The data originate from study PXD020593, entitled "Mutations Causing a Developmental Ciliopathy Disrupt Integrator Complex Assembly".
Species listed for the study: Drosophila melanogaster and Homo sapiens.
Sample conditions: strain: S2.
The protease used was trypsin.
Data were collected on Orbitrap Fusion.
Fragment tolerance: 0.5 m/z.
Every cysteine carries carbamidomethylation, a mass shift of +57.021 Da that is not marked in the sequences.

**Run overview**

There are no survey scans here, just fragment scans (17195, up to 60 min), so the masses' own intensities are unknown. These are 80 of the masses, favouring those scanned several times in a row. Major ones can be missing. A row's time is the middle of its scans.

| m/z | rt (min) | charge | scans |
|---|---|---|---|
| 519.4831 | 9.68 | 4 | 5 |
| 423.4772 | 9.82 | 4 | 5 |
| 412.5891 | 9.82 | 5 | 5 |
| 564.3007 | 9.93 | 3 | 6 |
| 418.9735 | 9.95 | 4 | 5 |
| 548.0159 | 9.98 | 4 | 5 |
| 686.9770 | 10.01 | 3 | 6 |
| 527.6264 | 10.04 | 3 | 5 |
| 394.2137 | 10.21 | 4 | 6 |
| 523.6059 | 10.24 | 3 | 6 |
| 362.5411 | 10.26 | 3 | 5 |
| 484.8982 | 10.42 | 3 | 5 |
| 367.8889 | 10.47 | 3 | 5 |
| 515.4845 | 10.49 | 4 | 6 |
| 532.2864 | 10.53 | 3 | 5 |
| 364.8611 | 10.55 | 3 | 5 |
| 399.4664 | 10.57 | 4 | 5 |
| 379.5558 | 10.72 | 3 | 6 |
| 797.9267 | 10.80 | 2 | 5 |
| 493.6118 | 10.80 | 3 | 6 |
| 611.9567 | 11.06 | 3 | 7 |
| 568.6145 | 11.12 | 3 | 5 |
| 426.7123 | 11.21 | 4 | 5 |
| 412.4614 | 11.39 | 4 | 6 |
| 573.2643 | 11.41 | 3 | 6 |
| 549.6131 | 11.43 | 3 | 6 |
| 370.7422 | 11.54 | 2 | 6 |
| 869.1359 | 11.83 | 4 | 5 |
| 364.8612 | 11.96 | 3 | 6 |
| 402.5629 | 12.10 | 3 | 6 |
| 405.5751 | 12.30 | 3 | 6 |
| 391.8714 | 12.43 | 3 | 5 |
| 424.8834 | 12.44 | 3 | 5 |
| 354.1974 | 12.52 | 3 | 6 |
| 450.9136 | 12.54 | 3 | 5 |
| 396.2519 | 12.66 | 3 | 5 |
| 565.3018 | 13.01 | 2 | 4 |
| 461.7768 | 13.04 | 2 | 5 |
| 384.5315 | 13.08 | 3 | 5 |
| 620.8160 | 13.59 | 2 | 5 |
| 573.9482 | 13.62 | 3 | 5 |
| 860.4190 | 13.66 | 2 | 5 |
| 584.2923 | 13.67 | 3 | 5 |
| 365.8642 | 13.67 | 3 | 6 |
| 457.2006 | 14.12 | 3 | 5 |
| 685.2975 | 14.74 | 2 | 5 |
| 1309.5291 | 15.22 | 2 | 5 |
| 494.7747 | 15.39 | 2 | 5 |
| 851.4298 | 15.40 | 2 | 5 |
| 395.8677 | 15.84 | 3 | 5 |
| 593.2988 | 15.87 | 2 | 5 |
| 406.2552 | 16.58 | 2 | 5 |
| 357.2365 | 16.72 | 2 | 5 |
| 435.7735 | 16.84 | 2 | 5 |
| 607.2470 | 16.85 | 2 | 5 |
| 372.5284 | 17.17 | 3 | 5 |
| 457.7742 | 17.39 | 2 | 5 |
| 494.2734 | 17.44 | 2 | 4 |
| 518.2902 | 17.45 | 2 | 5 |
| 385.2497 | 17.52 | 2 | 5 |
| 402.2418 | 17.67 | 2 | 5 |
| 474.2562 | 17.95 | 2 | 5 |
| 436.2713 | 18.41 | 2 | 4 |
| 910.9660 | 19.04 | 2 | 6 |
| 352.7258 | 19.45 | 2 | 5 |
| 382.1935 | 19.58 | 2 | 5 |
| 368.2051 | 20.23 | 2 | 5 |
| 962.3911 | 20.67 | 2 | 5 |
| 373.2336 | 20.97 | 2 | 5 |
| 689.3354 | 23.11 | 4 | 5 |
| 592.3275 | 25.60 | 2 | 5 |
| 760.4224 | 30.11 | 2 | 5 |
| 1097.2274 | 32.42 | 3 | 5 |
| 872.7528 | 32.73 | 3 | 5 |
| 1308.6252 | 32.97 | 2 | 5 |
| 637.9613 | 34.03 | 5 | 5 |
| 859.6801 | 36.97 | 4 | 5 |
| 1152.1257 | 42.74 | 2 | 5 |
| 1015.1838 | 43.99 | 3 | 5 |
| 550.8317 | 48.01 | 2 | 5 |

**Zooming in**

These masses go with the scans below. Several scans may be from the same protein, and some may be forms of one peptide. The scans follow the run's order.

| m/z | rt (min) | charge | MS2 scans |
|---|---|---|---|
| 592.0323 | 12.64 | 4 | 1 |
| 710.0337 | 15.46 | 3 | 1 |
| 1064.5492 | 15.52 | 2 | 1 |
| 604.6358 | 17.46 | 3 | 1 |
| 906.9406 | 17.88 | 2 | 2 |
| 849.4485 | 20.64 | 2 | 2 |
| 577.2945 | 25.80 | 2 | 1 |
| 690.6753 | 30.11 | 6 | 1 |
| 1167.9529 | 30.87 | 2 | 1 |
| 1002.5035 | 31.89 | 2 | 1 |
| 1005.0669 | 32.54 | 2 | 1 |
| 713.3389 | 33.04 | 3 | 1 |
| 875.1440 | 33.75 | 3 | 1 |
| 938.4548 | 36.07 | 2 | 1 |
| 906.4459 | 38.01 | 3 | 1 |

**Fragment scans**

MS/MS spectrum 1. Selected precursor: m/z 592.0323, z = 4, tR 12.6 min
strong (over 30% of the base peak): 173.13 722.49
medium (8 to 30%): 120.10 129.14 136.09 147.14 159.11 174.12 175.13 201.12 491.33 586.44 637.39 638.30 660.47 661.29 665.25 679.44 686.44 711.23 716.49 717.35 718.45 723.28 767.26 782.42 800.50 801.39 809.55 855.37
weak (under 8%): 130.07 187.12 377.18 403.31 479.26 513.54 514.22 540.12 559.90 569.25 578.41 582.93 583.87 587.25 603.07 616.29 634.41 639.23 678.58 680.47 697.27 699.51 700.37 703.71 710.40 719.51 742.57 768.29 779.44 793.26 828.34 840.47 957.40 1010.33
Top candidate: SLGEGDKDKPAKENEEFNAMR
Reliability: secure, 99%
Matched peaks: imm. F at 120.10, a2 at 173.13, y1 at 175.13, b2 at 201.12, y3 at 377.18, y4 at 491.33, b10++ at 514.22, y10++ at 634.41, y5 at 638.30, y5 isotope at 639.23, y17+++ at 660.47, b13++ at 678.58, y12++ at 718.45, y19+++ at 722.49, y6 at 767.26, y13++ at 782.42, b16-H2O++ at 855.37

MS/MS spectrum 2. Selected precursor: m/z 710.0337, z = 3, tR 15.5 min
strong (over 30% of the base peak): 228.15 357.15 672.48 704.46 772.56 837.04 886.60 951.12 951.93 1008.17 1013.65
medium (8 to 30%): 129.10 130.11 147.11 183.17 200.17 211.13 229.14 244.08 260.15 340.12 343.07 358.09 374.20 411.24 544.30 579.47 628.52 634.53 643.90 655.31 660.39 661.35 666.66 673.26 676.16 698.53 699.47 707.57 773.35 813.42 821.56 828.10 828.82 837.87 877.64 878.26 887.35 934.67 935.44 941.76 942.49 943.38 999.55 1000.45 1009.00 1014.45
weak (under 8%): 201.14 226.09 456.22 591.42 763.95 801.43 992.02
Top candidate: LNEVEEKERAEEQGINLK
Reliability: secure, 99%
Matched peaks: y1-H2O at 129.10, y1 at 147.11, a2 at 200.17, b2-NH3 at 211.13, b2 at 228.15, y2 at 260.15, b3-NH3 at 340.12, b3 at 357.15, b3 isotope at 358.09, y3 at 374.20, b4 at 456.22, y5 at 544.30, y10++ at 579.47, y11++ at 643.90, y6 at 672.48, y13++ at 772.56, y7 at 801.43, b14++ at 821.56, y14-H2O++ at 828.10, y14++ at 837.04, y15++ at 886.60, b16++ at 935.44, y16++ at 951.12, y17++ at 1008.17

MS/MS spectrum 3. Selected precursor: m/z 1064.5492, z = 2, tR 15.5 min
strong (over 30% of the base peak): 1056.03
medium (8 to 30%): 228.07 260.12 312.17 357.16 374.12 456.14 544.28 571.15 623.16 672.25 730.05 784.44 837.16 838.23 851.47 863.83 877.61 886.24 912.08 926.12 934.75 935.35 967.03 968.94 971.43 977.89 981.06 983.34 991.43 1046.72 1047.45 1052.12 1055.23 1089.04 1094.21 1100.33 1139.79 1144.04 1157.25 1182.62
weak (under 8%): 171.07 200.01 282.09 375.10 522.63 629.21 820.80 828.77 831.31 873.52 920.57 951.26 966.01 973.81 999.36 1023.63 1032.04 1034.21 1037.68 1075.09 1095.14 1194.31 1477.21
The same neutral mass as scan 2, in a different charge state and at about the same time. The peaks in common include that scan's b2, b4, y2, y3, y5, y6 and y14++.
Top candidate: LNEVEEKERAEEQGINLK
Reliability: secure, 99%
Matched peaks: a2 at 200.01, b2 at 228.07, y2 at 260.12, b3 or y3-NH3 at 357.16, y3 at 374.12, y3 isotope at 375.10, b4 at 456.14, y5 at 544.28, y6 at 672.25, y14++ at 837.16, b8 at 971.43, b17++ at 991.43

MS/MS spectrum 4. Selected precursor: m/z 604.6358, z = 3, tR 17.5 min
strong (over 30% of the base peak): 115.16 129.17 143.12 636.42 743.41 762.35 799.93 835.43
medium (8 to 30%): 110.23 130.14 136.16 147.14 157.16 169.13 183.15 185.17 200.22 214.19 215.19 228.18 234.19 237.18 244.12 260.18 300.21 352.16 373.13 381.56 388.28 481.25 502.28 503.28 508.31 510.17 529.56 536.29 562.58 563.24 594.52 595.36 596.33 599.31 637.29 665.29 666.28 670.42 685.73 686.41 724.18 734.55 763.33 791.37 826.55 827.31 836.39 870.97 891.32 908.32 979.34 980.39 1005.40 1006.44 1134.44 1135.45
Top candidate: AAALDVHENEPYNGALK
Reliability: secure, 99%
Matched peaks: imm. H at 110.23, a2 at 115.16, y1-H2O at 129.17, imm. Y at 136.16, b2 at 143.12, y1 at 147.14, b3 at 214.19, y2 at 260.18, y4 at 388.28, y5 at 502.28, y11++ at 636.42, y6 at 665.29, y6 isotope at 666.28, y12++ at 685.73, y13++ at 743.41, y7 at 762.35, y7 isotope at 763.33, y14++ at 799.93, y15++ at 835.43, y16++ at 870.97, y8 at 891.32, y9 at 1005.40, y9 isotope at 1006.44, y10 at 1134.44, y10 isotope at 1135.45

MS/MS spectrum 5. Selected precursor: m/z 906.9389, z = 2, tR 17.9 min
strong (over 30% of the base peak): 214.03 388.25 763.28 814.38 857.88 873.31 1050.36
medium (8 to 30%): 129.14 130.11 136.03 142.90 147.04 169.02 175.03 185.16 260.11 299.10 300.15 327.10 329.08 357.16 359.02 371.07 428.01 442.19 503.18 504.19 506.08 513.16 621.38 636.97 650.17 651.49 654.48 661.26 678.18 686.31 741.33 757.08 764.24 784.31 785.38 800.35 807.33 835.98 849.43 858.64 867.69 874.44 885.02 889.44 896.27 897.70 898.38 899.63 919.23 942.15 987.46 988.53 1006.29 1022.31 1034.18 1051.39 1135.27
Against scan 4, the neutral mass is about 0.98 Da heavier. The peaks in common include that scan's b2, b3, y1, y2, y4 and y14++.
Top candidate: AAALDVHENEPYN[Deamidated]GALK
Reliability: secure, 98%
Matched peaks: imm. Y at 136.03, b2 at 142.90, y1 at 147.04, b3 at 214.03, y2 at 260.11, a4 at 299.10, b4 at 327.10, y4 at 388.25, b5 at 442.19, y5 at 503.18, a6 at 513.16, b7 at 678.18, y12++ at 686.31, y7 at 763.28, y7 isotope at 764.24, y14++ at 800.35, b8 at 807.33, y15++ at 835.98, y9 at 1006.29, b10 at 1050.36, b10 isotope at 1051.39

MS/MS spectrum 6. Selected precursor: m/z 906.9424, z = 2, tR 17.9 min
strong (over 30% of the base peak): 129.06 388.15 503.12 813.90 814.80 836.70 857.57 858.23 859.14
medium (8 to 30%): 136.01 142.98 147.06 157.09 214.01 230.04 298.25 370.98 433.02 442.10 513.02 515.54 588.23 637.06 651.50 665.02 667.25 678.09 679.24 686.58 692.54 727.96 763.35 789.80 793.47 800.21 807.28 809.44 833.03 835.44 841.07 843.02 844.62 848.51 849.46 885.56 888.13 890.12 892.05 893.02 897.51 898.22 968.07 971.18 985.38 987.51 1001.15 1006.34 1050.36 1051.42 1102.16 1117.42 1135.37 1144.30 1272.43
The same precursor as scan 5 and at about the same time. The peaks in common include scan 5's b5, b8, b10, y1, y4, y5, y7 and y9.
Top candidate: AAALDVHENEPYN[Deamidated]GALK
Reliability: secure, 98%
Matched peaks: y1-H2O at 129.06, imm. Y at 136.01, b2 at 142.98, y1 at 147.06, b3 at 214.01, y4 at 388.15, b5 at 442.10, y5 at 503.12, y7 at 763.35, b8 at 807.28, y9 at 1006.34, b10 at 1050.36, b10 isotope at 1051.42, y10-H2O at 1117.42, y10 at 1135.37, y11 at 1272.43

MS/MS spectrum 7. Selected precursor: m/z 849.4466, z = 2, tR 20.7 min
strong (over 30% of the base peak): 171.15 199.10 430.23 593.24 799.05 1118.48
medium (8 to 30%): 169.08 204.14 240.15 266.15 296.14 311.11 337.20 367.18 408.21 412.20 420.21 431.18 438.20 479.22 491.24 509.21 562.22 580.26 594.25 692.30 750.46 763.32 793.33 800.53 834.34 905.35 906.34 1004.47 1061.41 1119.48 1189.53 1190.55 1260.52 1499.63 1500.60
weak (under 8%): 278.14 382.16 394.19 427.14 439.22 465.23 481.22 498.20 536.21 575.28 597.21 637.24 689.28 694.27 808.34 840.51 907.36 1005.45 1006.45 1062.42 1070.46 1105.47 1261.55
Top candidate: TPPAAAAGGVAAAVYPEGK
Reliability: secure, 99%
Matched peaks: a2 at 171.15, b2 at 199.10, y2 at 204.14, b3-H2O at 278.14, b3 at 296.14, b4 at 367.18, y4-H2O at 412.20, b5-H2O at 420.21, y4 at 430.23, y4 isotope at 431.18, b5 at 438.20, b5 isotope at 439.22, a6 at 481.22, b6-H2O at 491.24, b6 at 509.21, b7-H2O at 562.22, y5-H2O at 575.28, b7 at 580.26, y5 at 593.24, y5 isotope at 594.25, b8 at 637.24, y6 at 692.30, b9 at 694.27, y17++ at 750.46, y7 at 763.32, b10 at 793.33, y18++ at 799.05, y8 at 834.34, prec-H2O++ at 840.51, y9 at 905.35, y9 isotope at 906.34, y10 at 1004.47, y10 isotope at 1005.45, b13 at 1006.45, y11 at 1061.41, y11 isotope at 1062.42, b14 at 1105.47, y12 at 1118.48, y12 isotope at 1119.48, y13 at 1189.53, y13 isotope at 1190.55, y14 at 1260.52, y14 isotope at 1261.55, y17 at 1499.63, y17 isotope at 1500.60

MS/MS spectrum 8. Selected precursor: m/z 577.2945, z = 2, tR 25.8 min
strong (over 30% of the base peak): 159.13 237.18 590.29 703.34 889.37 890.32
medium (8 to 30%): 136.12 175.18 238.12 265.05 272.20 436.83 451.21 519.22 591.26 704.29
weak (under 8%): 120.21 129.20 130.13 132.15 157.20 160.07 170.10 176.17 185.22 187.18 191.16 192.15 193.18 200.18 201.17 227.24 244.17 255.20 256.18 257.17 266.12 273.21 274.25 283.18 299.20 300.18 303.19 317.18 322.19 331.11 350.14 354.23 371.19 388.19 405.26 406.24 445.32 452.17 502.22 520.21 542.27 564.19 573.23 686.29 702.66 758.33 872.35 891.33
Top candidate: TYWLANMVR
Reliability: secure, 99%
Matched peaks: imm. Y at 136.12, imm. W at 159.13, y1 at 175.18, a2 at 237.18, y2-NH3 at 257.17, b2 at 265.05, y2 at 274.25, y3-NH3 at 388.19, y3 at 405.26, y7++ at 445.32, b3 at 451.21, b3 isotope at 452.17, y4-NH3 at 502.22, y4 at 519.22, y4 isotope at 520.21, b4 at 564.19, y5-NH3 at 573.23, y5 at 590.29, y5 isotope at 591.26, y6 at 703.34, y6 isotope at 704.29, y7-NH3 at 872.35, y7 at 889.37, y7 isotope at 890.32

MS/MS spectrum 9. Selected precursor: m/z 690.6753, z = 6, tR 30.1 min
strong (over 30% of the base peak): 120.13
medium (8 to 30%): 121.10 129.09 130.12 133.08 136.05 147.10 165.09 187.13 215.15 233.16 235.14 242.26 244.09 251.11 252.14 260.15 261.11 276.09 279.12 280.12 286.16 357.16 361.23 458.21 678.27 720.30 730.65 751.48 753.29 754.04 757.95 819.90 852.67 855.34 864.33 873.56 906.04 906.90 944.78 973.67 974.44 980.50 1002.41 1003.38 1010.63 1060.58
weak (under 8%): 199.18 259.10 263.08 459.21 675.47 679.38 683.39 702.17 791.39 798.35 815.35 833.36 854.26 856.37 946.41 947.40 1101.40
Top candidate: VYTLQDLLFQSDCVSLHCTLNEHNHHLINEFTIK
Reliability: secure, 99%
Matched peaks: imm. F at 120.13, y1-H2O at 129.09, imm. Y at 136.05, y1 at 147.10, a2 at 235.14, y2-H2O at 242.26, y2 at 260.15, b2 at 263.08, y3 at 361.23, y11++ at 683.39, b6 at 720.30, y6 at 751.48, y18+++ at 753.29, b7-H2O at 815.35, y20+++ at 819.90, b7 at 833.36, y7 at 864.33, y14++ at 873.56, y23+++ at 944.78, b8 at 946.41, y24+++ at 973.67, y16++ at 980.50, b17++ at 1010.63, y17++ at 1060.58

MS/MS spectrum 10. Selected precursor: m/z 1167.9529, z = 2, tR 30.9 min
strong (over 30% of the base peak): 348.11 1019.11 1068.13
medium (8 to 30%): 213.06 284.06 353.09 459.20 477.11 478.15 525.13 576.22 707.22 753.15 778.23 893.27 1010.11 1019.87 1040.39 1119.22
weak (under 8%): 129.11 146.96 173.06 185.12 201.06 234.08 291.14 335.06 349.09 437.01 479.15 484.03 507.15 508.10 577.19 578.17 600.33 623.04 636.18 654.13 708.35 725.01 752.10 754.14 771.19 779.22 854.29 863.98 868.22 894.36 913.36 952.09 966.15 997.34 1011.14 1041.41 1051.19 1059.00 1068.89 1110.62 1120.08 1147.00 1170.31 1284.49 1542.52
Top candidate: AEPDAS[Phospho]GDEVDEFDAMVEGGSK
Reliability: probable, 95%
Matched peaks: y1-H2O at 129.11, y1 at 146.96, a2 at 173.06, b2 at 201.06, y2 at 234.08, y3 at 291.14, y4 at 348.11, y5-H2O at 459.20, y5 at 477.11, y5 isotope at 478.15, b5 at 484.03, y6 at 576.22, y6 isotope at 577.19, a6 at 623.04, y7 at 707.22, y7 isotope at 708.35, y8 at 778.23, y8 isotope at 779.22, b9-H3PO4 at 854.29, y9 at 893.27, y9 isotope at 894.36, b9 at 952.09, y20-H3PO4++ or y19++ at 1019.11, y10 at 1040.39, y10 isotope at 1041.41, b10 at 1051.19, y20++ at 1068.13, prec-H3PO4++ at 1119.22, y12 at 1284.49

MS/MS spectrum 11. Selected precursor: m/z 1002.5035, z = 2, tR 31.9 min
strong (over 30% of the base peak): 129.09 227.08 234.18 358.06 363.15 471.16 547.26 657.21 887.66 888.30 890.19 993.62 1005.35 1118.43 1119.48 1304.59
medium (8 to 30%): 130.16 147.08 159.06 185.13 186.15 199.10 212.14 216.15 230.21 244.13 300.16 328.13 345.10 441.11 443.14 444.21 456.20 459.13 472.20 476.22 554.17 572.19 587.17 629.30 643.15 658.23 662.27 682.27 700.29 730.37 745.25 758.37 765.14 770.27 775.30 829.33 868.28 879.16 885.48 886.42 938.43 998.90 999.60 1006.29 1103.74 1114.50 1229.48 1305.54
Top candidate: KTPEMLWLDDLDALESK
Reliability: secure, 99%
Matched peaks: y1-H2O at 129.09, y1 at 147.08, imm. W at 159.06, b2-H2O at 212.14, y2-H2O at 216.15, b2 at 230.21, y2 at 234.18, y3-H2O at 345.10, y3 at 363.15, b4 at 456.20, y4-NH3 at 459.13, y4 at 476.22, y5 at 547.26, b5 at 587.17, y6 at 662.27, b6-H2O at 682.27, b6 at 700.29, y7-NH3 at 758.37, y7 at 775.30, b7 at 886.42, y15++ at 888.30, y16++ at 938.43, prec-H2O++ at 993.62, b8 at 999.60, y9 at 1005.35, y9 isotope at 1006.29, b9 at 1114.50, y10 at 1118.43, y10 isotope at 1119.48, b10 at 1229.48, y11 at 1304.59, y11 isotope at 1305.54

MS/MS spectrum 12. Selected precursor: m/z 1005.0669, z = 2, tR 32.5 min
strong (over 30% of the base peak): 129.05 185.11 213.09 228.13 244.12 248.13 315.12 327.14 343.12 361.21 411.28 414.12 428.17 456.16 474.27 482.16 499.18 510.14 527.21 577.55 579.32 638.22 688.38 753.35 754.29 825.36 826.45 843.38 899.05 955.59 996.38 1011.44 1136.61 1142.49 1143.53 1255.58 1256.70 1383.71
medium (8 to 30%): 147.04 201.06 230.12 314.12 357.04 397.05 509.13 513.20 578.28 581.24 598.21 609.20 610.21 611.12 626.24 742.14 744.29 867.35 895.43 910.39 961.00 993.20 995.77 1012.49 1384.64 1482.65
Top candidate: VLNEAVGALMWHTIILTK
Reliability: secure, 99%
Matched peaks: y1-H2O at 129.05, y1 at 147.04, a2 at 185.11, b2 at 213.09, y2-H2O at 230.12, y2 at 248.13, b3 at 327.14, y3 at 361.21, a4 at 428.17, b4 at 456.16, y4 at 474.27, a5 at 499.18, b5-H2O at 509.13, b5 at 527.21, a6 at 598.21, b6-NH3 at 609.20, b6 at 626.24, y6 at 688.38, y13++ at 742.14, b8 at 754.29, y7 at 825.36, y7 isotope at 826.45, b9 at 867.35, y16++ at 899.05, y17++ at 955.59, prec-H2O++ at 996.38, y8 at 1011.44, y8 isotope at 1012.49, y9 at 1142.49, y9 isotope at 1143.53, y10 at 1255.58, y10 isotope at 1256.70, y12 at 1383.71, y12 isotope at 1384.64, y13 at 1482.65

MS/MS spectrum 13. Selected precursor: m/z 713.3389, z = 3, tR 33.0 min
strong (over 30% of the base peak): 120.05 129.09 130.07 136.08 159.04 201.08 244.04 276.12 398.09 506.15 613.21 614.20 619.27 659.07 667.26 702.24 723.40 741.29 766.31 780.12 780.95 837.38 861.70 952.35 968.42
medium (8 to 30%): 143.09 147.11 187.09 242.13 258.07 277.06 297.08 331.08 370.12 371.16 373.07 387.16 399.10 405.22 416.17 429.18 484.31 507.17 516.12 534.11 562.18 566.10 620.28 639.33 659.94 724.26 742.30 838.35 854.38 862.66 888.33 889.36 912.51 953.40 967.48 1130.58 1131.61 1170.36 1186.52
Top candidate: KFDYLLGMSMWM[Oxidation]LTEEK
Reliability: secure, 99%
Matched peaks: imm. F at 120.05, y1-H2O at 129.09, imm. Y at 136.08, y1 at 147.11, imm. W at 159.04, b2-H2O or y2-H2O at 258.07, y2 or b2 at 276.12, b3-H2O at 373.07, y3-H2O at 387.16, y3 at 405.22, y4 at 506.15, y5 at 619.27, y5 isotope at 620.28, a5 at 639.33, b5 at 667.26, y6 at 766.31, b7 at 837.38, b7 isotope at 838.35, y7 at 952.35, y7 isotope at 953.40, b8 at 968.42, y9 at 1170.36, b10 at 1186.52

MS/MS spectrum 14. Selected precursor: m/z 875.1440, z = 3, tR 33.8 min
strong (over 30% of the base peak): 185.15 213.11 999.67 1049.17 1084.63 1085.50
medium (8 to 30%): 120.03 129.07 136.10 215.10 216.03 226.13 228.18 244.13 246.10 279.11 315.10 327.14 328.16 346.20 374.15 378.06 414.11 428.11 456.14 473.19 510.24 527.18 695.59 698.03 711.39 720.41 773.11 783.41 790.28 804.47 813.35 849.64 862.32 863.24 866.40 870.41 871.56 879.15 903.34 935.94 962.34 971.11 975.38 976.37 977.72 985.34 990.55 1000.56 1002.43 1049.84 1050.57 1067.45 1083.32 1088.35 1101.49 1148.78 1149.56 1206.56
Against scan 12, the neutral mass is about 614.29 Da heavier. The peaks in common include that scan's b2, b3, b4 and b5. Shifted by that mass, divided by the ion's charge: that scan's y2 to 862.32 (y7 here), y3 to 975.38 (y8 here), y4 to 1088.35 (y9 here), y13++ to 1049.17 (y18++ here), y16++ to 1206.56 (y21++ here).
Top candidate: VLNEAVGALMWHTIILTKEDLEK
Reliability: secure, 99%
Matched peaks: y1-H2O at 129.07, a2 at 185.15, b2 at 213.11, b3 at 327.14, b4 at 456.14, b5-NH3 at 510.24, b5 at 527.18, y12++ at 720.41, y21+++ or y13-H2O++ at 804.47, y13++ at 813.35, y7 at 862.32, y7 isotope at 863.24, y14++ at 879.15, y15++ at 935.94, y16++ at 971.11, y8 at 975.38, y17++ at 999.67, y18++ at 1049.17, y19++ at 1084.63, y9 at 1088.35, y20++ at 1149.56, y21++ at 1206.56

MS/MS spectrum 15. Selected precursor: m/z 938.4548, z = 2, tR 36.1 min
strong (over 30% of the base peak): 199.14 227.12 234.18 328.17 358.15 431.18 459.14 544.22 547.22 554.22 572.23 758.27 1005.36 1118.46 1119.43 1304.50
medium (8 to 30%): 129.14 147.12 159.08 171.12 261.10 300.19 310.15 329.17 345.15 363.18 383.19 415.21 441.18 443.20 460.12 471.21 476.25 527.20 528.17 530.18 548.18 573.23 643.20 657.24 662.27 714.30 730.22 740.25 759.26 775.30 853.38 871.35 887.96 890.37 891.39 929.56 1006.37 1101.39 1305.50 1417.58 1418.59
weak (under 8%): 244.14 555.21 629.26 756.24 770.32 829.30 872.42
Against scan 11, this peptide measures about 128.10 Da lighter. Shared peaks include that scan's y4, y5, y6, y7, y9, y10, y11 and y15++. Shifted by that mass: that scan's b4 to 328.17 (b3 here), b5 to 459.14 (b4 here), b6 to 572.23 (b5 here), b7 to 758.27 (b6 here), b8 to 871.35 (b7 here).
Top candidate: TPEMLWLDDLDALESK
Reliability: secure, 99%
Matched peaks: y1 at 147.12, imm. W at 159.08, a2 at 171.12, b2 at 199.14, y2 at 234.18, a3 at 300.19, b3-H2O at 310.15, b3 at 328.17, y3-H2O at 345.15, y3 at 363.18, a4 at 431.18, b4-H2O at 441.18, b4 at 459.14, b4 isotope at 460.12, y4 at 476.25, y5-NH3 at 530.18, a5 at 544.22, y5 at 547.22, y5 isotope at 548.18, b5-H2O at 554.22, b5 at 572.23, b5 isotope at 573.23, y6 at 662.27, a6 at 730.22, b6-H2O at 740.25, b6 at 758.27, b6 isotope at 759.26, y7 at 775.30, b7-H2O at 853.38, b7 at 871.35, y15++ at 887.96, y8 at 890.37, y8 isotope at 891.39, prec-H2O++ at 929.56, y9 at 1005.36, y9 isotope at 1006.37, b9 at 1101.39, y10 at 1118.46, y10 isotope at 1119.43, y11 at 1304.50, y11 isotope at 1305.50, y12 at 1417.58, y12 isotope at 1418.59

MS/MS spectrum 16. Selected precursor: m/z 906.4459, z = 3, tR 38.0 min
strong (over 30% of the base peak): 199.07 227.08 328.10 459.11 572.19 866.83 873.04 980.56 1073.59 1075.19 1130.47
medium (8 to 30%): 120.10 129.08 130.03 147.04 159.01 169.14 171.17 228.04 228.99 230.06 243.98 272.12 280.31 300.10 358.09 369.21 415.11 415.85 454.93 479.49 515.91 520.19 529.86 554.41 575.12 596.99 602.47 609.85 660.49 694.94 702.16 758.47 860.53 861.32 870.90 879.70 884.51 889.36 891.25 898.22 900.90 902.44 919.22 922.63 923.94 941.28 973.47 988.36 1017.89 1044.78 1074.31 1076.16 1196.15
Compared with scan 15, the neutral mass is about 841.42 Da heavier. Shared peaks include that scan's b2, b3, b4, b5 and y1.
Top candidate: TPEMLWLDDLDALESKLNEVEEK
Reliability: secure, 99%
Matched peaks: y1-H2O at 129.08, y1 at 147.04, imm. W at 159.01, b2 at 199.07, a3 at 300.10, b3 at 328.10, b4 at 459.11, b5 at 572.19, y12++ at 694.94, y15++ at 866.83, y22+++ at 873.04, y16++ at 923.94, y17++ at 980.56, y8 at 988.36, y18++ at 1073.59, y19++ at 1130.47

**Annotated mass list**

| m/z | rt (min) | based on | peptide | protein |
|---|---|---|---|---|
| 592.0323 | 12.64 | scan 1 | SLGEGDKDKPAKENEEFNAMR | Tdrd3 |
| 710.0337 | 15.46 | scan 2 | LNEVEEKERAEEQGINLK | Top2 |
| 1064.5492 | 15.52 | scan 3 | LNEVEEKERAEEQGINLK | Top2 |
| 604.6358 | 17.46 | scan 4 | AAALDVHENEPYNGALK | a variant or close relative of CtBP |
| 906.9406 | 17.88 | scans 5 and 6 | AAALDVHENEPYN[Deamidated]GALK | a variant or close relative of CtBP |
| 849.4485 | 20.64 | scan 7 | TPPAAAAGGVAAAVYPEGK | a variant or close relative of CtBP |
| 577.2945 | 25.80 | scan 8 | TYWLANMVR | CtBP |
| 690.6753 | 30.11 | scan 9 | VYTLQDLLFQSDCVSLHCTLNEHNHHLINEFTIK | CtBP |
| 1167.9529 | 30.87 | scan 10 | AEPDAS[Phospho]GDEVDEFDAMVEGGSK | Top2 |
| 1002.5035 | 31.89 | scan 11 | KTPEMLWLDDLDALESK | Top2 |
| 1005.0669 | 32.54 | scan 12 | VLNEAVGALMWHTIILTK | CtBP |
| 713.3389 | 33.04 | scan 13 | KFDYLLGMSMWM[Oxidation]LTEEK | Top2 |
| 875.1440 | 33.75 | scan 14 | VLNEAVGALMWHTIILTKEDLEK | CtBP |
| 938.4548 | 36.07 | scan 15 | TPEMLWLDDLDALESK | Top2 |
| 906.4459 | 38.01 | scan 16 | TPEMLWLDDLDALESKLNEVEEK | Top2 |

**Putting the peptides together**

- Scans 2, 3, 10, 11, 13, 15 and 16: 6 peptides of DNA topoisomerase 2 (Top2, P15348). These scans cover residues 1122-1138, 1159-1193 and 1279-1300 of its 1447 residues.
- Scans 4, 5, 6, 7, 8, 9, 12 and 14: 6 peptides of C-terminal-binding protein (CtBP, O46036) or of its close relatives.